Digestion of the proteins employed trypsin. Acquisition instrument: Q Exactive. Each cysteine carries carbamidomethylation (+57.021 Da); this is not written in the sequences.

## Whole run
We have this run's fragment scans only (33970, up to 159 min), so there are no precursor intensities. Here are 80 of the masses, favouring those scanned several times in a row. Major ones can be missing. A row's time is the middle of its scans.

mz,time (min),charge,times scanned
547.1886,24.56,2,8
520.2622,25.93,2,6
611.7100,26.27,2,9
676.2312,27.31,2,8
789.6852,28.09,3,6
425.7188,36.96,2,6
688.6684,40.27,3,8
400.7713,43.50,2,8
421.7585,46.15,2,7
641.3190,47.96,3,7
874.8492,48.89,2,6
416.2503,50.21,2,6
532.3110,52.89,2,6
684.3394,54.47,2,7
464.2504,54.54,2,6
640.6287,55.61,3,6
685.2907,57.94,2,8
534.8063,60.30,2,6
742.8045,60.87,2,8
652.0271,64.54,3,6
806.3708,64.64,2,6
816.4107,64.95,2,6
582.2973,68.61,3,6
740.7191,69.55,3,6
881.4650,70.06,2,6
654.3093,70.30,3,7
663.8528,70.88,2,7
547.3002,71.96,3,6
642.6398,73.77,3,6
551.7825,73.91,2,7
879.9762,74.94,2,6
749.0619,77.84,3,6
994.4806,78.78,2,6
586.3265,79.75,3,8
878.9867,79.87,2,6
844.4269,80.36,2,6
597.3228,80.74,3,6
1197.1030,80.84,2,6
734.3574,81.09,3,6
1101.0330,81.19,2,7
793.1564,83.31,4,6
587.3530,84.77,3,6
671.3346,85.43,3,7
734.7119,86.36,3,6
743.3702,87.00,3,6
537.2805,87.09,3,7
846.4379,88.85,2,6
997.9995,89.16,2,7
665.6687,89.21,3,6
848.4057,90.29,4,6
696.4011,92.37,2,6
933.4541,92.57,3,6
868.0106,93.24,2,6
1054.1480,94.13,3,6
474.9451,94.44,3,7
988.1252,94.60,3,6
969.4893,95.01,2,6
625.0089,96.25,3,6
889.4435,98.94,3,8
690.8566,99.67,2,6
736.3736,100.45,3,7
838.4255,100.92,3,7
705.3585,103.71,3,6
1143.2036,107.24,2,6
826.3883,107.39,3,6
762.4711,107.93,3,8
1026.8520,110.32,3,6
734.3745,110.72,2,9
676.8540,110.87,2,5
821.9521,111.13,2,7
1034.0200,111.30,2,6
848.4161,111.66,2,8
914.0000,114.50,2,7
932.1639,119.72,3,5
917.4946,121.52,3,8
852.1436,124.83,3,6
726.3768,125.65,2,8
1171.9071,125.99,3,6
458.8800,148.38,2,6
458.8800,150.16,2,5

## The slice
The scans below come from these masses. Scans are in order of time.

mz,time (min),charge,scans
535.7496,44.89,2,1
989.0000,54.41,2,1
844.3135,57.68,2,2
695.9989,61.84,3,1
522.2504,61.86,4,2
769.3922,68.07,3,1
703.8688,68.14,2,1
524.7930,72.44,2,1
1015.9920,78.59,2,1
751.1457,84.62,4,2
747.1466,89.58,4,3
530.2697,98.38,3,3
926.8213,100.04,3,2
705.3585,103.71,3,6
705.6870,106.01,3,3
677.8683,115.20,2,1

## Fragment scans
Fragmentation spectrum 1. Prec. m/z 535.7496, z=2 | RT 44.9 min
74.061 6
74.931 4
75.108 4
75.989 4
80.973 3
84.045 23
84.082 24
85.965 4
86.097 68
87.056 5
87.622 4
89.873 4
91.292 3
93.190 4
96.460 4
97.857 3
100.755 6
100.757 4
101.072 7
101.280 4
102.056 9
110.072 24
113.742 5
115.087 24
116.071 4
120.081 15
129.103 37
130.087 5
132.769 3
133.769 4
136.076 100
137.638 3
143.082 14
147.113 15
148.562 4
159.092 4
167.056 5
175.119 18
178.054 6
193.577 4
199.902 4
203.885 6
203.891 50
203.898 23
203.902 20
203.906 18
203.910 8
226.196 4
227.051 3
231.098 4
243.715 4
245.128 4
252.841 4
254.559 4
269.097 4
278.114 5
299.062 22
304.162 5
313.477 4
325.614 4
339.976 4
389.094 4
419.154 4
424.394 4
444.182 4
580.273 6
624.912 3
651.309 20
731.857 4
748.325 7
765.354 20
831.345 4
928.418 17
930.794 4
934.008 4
ID: AAYNAFEER
Confidence: 99%
Ions assigned: 84.045 Imm-E-H2O, 87.056 Imm-N, 102.056 Imm-E, 115.087 a2, 120.081 Imm-F, 136.076 Imm-Y, 143.082 b2, 175.119 y1, 304.162 y2, 580.273 y4, 651.309 y5, 748.325 y6-NH3, 765.354 y6, 928.418 y7

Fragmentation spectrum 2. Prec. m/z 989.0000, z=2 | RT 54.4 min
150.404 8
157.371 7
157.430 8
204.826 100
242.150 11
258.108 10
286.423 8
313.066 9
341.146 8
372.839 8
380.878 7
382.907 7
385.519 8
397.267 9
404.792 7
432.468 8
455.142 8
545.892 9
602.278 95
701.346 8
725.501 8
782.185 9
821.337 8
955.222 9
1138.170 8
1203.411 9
ID: IQETLSTAASSSVVPAGDDK selected as M+1
Confidence: 60%
Ions assigned: 242.150 b2, 341.146 internal PAGD, 602.278 y6, 701.346 y7

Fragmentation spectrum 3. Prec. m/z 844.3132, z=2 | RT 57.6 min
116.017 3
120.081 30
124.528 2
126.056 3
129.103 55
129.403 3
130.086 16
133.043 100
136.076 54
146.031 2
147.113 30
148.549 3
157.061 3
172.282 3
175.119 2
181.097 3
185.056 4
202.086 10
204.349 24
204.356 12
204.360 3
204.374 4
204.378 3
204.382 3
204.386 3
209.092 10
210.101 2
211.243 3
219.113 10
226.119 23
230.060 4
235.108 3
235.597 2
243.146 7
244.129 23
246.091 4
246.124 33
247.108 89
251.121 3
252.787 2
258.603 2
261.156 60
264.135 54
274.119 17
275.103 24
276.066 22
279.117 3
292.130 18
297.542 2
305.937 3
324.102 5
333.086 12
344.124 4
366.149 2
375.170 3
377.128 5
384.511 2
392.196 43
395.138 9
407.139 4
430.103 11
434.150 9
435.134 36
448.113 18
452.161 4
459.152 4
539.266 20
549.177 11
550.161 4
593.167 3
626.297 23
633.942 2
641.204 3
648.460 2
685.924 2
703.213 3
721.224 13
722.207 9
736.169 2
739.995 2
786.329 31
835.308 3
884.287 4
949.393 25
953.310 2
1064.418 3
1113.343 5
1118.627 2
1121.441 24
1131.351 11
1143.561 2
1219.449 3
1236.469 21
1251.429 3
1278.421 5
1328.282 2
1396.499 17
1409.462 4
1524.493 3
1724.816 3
ID: QYCDGDYCSFMNK
Confidence: 99%
Ions assigned: 120.081 Imm-F, 129.103 y1-H2O, 130.086 y1-NH3, 133.043 Imm-C(cam), 136.076 Imm-Y, 147.113 y1, 235.108 internal SF, 243.146 y2-H2O, 244.129 y2-NH3, 246.091 internal MN, 251.121 internal FM-CO, 261.156 y2, 264.135 a2, 274.119 b2-H2O, 275.103 b2-NH3, 276.066 internal CD, 279.117 internal FM, 292.130 b2, 324.102 internal YC, 333.086 internal CDG, 366.149 internal SFM, 375.170 y3-NH3, 377.128 internal CSF-H2O, 392.196 y3, 395.138 internal CSF, 434.150 b3-H2O, 435.134 b3-NH3, 448.113 internal CDGD, 452.161 b3, 539.266 y4, 549.177 b4-H2O, 550.161 b4-NH3, 626.297 y5, 721.224 b6-H2O, 722.207 b6-NH3, 786.329 y6, 835.308 parent-H2O^2, 884.287 b7-H2O, 949.393 y7, 1064.418 y8, 1121.441 y9, 1131.351 b9-H2O, 1219.449 y10-NH3, 1236.469 y10, 1278.421 b10-H2O, 1396.499 y11, 1409.462 b11-H2O, 1524.493 b12-NH3

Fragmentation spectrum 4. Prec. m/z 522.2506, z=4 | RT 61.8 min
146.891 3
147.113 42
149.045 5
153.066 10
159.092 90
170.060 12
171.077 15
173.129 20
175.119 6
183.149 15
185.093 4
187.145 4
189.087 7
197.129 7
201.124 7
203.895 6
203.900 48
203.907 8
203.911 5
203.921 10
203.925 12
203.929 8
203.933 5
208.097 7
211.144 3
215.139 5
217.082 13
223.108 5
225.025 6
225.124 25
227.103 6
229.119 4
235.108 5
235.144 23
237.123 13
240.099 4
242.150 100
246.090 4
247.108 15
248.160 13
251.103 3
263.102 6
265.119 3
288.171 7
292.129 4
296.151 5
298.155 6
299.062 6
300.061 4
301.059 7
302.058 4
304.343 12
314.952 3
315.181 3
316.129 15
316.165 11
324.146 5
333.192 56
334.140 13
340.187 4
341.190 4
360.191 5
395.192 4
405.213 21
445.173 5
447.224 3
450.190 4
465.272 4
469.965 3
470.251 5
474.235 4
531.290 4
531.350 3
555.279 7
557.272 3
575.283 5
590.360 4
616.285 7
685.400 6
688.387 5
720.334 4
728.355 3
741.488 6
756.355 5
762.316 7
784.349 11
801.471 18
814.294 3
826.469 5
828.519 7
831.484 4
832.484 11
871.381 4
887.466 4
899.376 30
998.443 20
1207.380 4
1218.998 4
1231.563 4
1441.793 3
ID: LQYSTYVDNDNRFHWK
Confidence: 99%
Ions assigned: 147.113 y1, 159.092 Imm-W, 225.124 b2-NH3, 242.150 b2, 315.181 y2-H2O, 316.165 y2-NH3, 333.192 y2, 405.213 b3, 470.251 y3, 474.235 b4-H2O, 555.279 internal NRFH, 575.283 b5-H2O, 616.285 y9^2, 756.355 b6, 887.466 y6, 1231.563 y9

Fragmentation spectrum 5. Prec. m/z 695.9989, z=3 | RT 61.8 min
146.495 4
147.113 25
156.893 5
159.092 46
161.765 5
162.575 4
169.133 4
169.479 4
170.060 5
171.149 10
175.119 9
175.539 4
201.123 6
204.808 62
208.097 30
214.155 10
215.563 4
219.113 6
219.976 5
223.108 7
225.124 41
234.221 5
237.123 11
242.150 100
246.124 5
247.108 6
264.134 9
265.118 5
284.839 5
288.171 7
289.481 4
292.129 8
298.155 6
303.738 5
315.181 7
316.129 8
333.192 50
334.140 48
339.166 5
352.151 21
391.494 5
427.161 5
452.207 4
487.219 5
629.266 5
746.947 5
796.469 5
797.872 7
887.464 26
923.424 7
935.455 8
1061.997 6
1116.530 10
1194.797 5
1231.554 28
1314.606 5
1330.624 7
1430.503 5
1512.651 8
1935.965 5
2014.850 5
Same neutral mass as scan 4, at another charge and at about the same time. The peaks in common include that scan's b2, y1, y2, y6 and y9.
ID: LQYSTYVDNDNRFHWK
Confidence: 99%
Ions assigned: 147.113 y1, 159.092 Imm-W, 214.155 a2, 225.124 b2-NH3, 237.123 internal TY-CO, 242.150 b2, 247.108 internal TY-H2O, 264.134 internal QY-CO, 265.118 internal TY, 292.129 internal QY, 315.181 y2-H2O, 333.192 y2, 334.140 internal YST-H2O, 352.151 internal YST, 797.872 y12^2, 887.464 y6, 1116.530 y8, 1231.554 y9, 1330.624 y10

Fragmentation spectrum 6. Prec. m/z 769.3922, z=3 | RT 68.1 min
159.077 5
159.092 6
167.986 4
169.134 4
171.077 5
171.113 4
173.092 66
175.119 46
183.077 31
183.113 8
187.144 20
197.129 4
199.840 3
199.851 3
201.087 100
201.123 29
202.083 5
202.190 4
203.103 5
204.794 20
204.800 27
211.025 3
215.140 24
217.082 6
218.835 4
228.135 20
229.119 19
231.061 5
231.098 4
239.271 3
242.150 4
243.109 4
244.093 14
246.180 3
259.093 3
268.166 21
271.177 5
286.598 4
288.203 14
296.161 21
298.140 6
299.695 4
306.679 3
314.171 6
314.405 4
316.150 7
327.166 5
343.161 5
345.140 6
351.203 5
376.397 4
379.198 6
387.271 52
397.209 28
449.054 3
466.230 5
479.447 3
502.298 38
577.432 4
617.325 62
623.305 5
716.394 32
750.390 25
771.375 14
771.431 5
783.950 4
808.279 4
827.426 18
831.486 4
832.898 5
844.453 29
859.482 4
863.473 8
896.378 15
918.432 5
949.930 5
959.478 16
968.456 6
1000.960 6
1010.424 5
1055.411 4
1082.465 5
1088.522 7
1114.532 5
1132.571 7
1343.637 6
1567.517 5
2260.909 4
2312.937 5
ID: unassigned

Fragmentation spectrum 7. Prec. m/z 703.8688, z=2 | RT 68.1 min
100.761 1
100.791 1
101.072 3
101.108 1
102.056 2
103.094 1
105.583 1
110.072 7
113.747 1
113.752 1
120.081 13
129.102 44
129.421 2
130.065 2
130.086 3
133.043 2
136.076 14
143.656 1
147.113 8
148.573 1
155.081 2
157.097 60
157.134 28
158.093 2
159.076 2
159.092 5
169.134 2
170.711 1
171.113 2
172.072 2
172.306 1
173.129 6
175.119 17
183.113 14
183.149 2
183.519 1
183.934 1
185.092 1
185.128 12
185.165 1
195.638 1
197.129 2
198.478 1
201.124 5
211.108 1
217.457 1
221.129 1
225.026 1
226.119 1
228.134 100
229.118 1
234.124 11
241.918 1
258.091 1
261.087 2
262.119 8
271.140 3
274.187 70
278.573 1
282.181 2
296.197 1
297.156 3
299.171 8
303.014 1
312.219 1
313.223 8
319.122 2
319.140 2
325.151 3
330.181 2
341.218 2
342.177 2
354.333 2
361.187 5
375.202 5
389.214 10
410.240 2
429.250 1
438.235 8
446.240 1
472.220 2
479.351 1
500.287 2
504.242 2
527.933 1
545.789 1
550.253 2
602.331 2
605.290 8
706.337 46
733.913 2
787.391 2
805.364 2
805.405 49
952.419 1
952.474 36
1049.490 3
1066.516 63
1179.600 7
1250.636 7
ID: GVAINFVTTDDVR
Confidence: 99%
Ions assigned: 120.081 Imm-F, 129.102 a2, 157.097 b2, 157.134 internal AI-CO, 158.093 y1-NH3, 171.113 internal VA, 173.129 internal VT-CO, 175.119 y1, 183.113 internal VT-H2O, 185.128 internal AI, 201.124 internal VT, 228.134 b3, 234.124 internal NF-CO, 262.119 internal NF, 274.187 y2, 299.171 internal AIN, 313.223 a4, 341.218 b4, 361.187 internal NFV, 375.202 internal INF, 389.214 y3, 438.235 b5-NH3, 446.240 internal AINF, 504.242 y4, 602.331 b6, 605.290 y5, 706.337 y6, 787.391 y7-H2O, 805.405 y7, 952.474 y8, 1049.490 y9-NH3, 1066.516 y9, 1179.600 y10, 1250.636 y11

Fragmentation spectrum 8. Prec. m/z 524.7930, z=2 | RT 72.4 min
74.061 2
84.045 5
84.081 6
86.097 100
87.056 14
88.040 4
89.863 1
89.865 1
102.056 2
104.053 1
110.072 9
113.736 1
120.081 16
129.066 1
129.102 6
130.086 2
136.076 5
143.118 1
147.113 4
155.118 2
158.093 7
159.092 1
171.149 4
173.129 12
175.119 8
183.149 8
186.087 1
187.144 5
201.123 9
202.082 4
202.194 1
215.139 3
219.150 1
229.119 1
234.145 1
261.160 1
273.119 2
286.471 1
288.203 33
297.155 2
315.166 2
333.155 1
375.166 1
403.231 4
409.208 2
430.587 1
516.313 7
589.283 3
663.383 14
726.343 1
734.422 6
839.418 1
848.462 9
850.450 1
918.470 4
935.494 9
ID: LSNAFLDLR
Confidence: 99%
Ions assigned: 86.097 Imm-L/I, 87.056 Imm-N, 88.040 Imm-D, 120.081 Imm-F, 158.093 y1-NH3, 173.129 a2, 175.119 y1, 186.087 internal NA, 201.123 b2, 202.082 internal SN, 229.119 internal LD, 261.160 internal FL, 273.119 internal SNA, 288.203 y2, 297.155 b3-H2O, 315.166 b3, 333.155 internal NAF, 403.231 y3, 516.313 y4, 663.383 y5, 734.422 y6, 848.462 y7, 918.470 y8-NH3, 935.494 y8

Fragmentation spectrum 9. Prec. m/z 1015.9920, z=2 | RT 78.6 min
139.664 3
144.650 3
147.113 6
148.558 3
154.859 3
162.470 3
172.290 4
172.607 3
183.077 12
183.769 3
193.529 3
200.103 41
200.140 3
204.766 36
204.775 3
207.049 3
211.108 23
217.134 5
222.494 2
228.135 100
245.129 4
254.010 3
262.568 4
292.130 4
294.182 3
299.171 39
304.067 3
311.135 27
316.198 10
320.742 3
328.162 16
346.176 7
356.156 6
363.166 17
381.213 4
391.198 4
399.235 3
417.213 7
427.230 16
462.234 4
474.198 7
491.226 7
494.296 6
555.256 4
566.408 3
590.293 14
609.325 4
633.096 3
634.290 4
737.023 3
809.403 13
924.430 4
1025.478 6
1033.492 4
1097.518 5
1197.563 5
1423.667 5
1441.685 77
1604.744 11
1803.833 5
ID: VQAQYPFTATDAEDLSFK
Confidence: 99%
Ions assigned: 147.113 y1, 200.103 internal QA, 200.140 a2, 211.108 b2-NH3, 217.134 internal PF-CO, 228.135 b2, 245.129 internal PF, 292.130 internal QY, 294.182 y2, 299.171 b3, 328.162 internal QAQ, 346.176 internal PFT, 363.166 internal AQY, 381.213 y3, 399.235 a4, 417.213 internal PFTA, 427.230 b4, 491.226 internal QAQY, 494.296 y4, 590.293 b5, 609.325 y5, 809.403 y7, 924.430 y8, 1025.478 y9, 1197.563 y11, 1423.667 y13-H2O, 1441.685 y13, 1604.744 y14, 1803.833 y16

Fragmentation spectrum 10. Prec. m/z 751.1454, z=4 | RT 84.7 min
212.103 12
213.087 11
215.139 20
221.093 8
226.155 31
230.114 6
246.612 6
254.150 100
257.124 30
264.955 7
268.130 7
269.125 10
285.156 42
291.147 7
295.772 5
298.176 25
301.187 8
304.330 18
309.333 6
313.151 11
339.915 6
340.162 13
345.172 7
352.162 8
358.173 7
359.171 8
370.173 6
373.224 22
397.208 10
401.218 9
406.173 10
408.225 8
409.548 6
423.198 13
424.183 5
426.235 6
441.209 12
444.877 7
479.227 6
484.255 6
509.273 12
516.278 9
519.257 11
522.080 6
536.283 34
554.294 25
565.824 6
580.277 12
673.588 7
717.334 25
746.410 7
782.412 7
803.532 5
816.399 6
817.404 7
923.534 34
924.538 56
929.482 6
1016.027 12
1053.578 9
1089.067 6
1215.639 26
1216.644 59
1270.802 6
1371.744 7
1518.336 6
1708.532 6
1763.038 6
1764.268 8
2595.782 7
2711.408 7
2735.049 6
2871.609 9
ID: AGQTTLPGVFTAQIRPDVVSFVHTNM[Oxidation]AK
Confidence: 90%
Ions assigned: 257.124 b3, 301.187 y3-CH4SO, 340.162 b4-H2O, 358.173 b4, 359.171 y6^2, 441.209 b5-H2O, 479.227 y4, 516.278 y5-CH4SO, 554.294 b6-H2O, 580.277 y5, 717.334 y6, 816.399 y7, 929.482 y16^2, 1089.067 y19^2, 1215.639 y22^2

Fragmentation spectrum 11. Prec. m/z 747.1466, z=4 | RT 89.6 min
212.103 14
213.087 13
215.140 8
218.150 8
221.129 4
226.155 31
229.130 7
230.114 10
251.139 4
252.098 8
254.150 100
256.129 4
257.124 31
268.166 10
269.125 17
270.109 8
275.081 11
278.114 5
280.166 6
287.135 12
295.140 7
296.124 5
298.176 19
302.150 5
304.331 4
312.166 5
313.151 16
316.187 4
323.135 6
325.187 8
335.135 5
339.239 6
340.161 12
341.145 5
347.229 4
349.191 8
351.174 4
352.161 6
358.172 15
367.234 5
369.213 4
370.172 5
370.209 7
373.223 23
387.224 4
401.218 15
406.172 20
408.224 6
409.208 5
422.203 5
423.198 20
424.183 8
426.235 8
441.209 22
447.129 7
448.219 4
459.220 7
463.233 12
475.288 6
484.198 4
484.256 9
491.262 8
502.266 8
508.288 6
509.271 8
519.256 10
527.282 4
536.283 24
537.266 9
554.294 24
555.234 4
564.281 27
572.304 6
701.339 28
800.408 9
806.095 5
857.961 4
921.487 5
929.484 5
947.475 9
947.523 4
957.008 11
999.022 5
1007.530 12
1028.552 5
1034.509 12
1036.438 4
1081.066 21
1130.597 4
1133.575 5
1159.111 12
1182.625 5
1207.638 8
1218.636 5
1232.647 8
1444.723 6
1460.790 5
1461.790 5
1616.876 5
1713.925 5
Compared with scan 10, the neutral mass is about 16.00 Da lighter. Shared peaks include scan 10's b3 and b4. Moved by the same mass, divided by the ion's charge: scan 10's y4 to 463.233, y5 to 564.281, y6 to 701.339, y6^2 to 351.174, y7 to 800.408.
ID: AGQTTLPGVFTAQIRPDVVSFVHTNMAK
Confidence: 99%
Ions assigned: 218.150 y2, 229.130 a3, 254.150 internal PGV, 257.124 b3, 268.166 internal LPG, 269.125 internal GQT-H2O, 287.135 internal GQT, 298.176 internal TTL-H2O, 316.187 internal TTL, 340.161 b4-H2O, 341.145 b4-NH3, 349.191 y3, 351.174 y6^2, 358.172 b4, 367.234 internal LPGV, 369.213 internal TLPG, 401.218 internal PGVF, 441.209 b5-H2O, 448.219 internal FTAQ, 459.220 b5, 463.233 y4, 484.198 internal HTNM, 502.266 internal PGVFT, 554.294 b6-H2O, 564.281 y5, 572.304 b6, 701.339 y6, 800.408 y7, 921.487 y16^2, 947.475 y8, 957.008 y17^2, 999.022 y18-NH3^2, 1007.530 y18^2, 1034.509 y9, 1081.066 y19^2, 1130.597 y20^2, 1133.575 y10, 1159.111 y21^2, 1207.638 y22^2, 1232.647 y11, 1444.723 y13, 1713.925 y15

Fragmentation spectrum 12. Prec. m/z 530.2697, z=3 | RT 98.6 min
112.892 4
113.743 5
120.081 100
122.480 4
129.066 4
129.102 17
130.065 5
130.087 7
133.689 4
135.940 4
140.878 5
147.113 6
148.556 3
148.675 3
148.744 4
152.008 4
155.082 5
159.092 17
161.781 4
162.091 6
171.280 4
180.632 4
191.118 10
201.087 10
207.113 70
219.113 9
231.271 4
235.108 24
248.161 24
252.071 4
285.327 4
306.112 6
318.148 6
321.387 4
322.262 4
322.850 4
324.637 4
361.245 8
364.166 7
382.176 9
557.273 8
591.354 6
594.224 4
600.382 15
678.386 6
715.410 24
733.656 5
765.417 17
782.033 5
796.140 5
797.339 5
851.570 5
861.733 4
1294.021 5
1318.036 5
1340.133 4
ID: no reliable match

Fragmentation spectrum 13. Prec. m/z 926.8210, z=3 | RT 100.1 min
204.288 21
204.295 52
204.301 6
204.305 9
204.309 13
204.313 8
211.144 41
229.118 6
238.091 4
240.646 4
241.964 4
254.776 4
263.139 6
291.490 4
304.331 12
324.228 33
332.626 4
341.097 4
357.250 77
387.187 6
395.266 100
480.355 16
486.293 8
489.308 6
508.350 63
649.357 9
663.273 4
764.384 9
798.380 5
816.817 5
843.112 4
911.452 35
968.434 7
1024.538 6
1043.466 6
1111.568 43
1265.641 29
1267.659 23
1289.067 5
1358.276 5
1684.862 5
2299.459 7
ID: PLIAIPTTAGTGSETTGVSIFDYEPLK
Confidence: 90%
Ions assigned: 211.144 b2, 324.228 b3, 357.250 y3, 395.266 b4, 480.355 a5, 486.293 y4, 508.350 b5, 649.357 y5, 764.384 y6, 911.452 y7, 1024.538 y8, 1111.568 y9, 1267.659 y11

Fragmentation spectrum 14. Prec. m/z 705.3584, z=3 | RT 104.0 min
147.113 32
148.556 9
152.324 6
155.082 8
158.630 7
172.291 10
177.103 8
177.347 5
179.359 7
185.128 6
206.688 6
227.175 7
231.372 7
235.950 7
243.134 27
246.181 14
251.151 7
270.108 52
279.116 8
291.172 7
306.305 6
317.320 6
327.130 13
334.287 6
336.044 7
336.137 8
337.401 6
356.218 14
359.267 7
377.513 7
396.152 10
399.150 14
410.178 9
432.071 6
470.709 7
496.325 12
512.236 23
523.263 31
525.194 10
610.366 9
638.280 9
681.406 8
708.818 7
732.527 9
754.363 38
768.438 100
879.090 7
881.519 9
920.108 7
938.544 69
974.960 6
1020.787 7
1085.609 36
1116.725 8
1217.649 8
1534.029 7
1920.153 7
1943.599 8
ID: SGPGDELLEMFGISANHIVK
Confidence: 99%
Ions assigned: 147.113 y1, 155.082 internal GP, 227.175 internal LL, 243.134 internal EL, 246.181 y2, 251.151 internal HI, 270.108 internal PGD, 279.116 internal MF, 327.130 internal GPGD, 336.137 internal MFG, 356.218 internal ELL, 359.267 y3, 396.152 b5-H2O, 399.150 internal PGDE, 410.178 internal SANH, 496.325 y4, 512.236 internal PGDEL, 525.194 b6-H2O, 610.366 y5, 638.280 b7-H2O, 681.406 y6, 768.438 y7, 881.519 y8, 938.544 y9, 1085.609 y10

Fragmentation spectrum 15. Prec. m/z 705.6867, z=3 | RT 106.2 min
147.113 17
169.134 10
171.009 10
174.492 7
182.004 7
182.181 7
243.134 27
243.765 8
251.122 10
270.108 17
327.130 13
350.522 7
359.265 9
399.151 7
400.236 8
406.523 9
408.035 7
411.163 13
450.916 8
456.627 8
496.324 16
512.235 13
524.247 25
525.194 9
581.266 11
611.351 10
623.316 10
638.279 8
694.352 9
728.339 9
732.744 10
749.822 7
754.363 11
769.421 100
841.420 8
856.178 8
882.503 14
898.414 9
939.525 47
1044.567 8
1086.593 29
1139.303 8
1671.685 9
Compared with scan 14, this peptide measures about 0.98 Da heavier. Shared peaks include scan 14's y1, y3 and y4. Moved by the same mass: that scan's y5 to 611.351, y7 to 769.421, y8 to 882.503, y9 to 939.525, y10 to 1086.593.
ID: SGPGDELLEMFGISAN[Deamidated]HIVK
Confidence: 90%
Ions assigned: 147.113 y1, 243.134 internal EL, 270.108 internal PGD, 327.130 internal GPGD, 359.265 y3, 399.151 internal PGDE, 411.163 internal SAN[Deamidated]H, 496.324 y4, 512.235 internal PGDEL, 525.194 b6-H2O, 611.351 y5, 638.279 b7-H2O, 769.421 y7, 882.503 y8, 898.414 b9, 939.525 y9, 1086.593 y10

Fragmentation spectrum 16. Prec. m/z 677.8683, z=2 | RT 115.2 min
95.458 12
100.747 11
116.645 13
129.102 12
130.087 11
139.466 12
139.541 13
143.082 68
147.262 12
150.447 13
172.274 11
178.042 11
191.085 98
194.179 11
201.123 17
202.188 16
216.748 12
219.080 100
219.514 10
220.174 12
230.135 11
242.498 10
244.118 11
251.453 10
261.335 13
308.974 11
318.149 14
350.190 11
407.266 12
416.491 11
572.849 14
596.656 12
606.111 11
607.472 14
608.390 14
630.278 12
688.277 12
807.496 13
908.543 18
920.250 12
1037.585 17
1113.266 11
ID: SMVETLLSSFLK
Confidence: 90%
Ions assigned: 129.102 y1-H2O, 130.087 y1-NH3, 191.085 a2, 219.080 b2, 318.149 b3, 407.266 y3, 807.496 y7, 908.543 y8, 1037.585 y9

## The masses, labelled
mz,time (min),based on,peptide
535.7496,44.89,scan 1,AAYNAFEER
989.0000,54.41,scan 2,IQETLSTAASSSVVPAGDDK selected as M+1 (uncertain)
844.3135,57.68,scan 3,QYCDGDYCSFMNK
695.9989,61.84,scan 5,LQYSTYVDNDNRFHWK
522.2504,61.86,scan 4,LQYSTYVDNDNRFHWK
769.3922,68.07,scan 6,unlabelled
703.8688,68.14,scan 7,GVAINFVTTDDVR
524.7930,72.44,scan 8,LSNAFLDLR
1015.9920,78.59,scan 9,VQAQYPFTATDAEDLSFK
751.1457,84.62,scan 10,AGQTTLPGVFTAQIRPDVVSFVHTNM[Oxidation]AK
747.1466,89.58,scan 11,AGQTTLPGVFTAQIRPDVVSFVHTNMAK
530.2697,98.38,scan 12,unlabelled
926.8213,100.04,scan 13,PLIAIPTTAGTGSETTGVSIFDYEPLK
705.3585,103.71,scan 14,SGPGDELLEMFGISANHIVK
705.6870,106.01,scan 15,SGPGDELLEMFGISAN[Deamidated]HIVK
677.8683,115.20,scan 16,SMVETLLSSFLK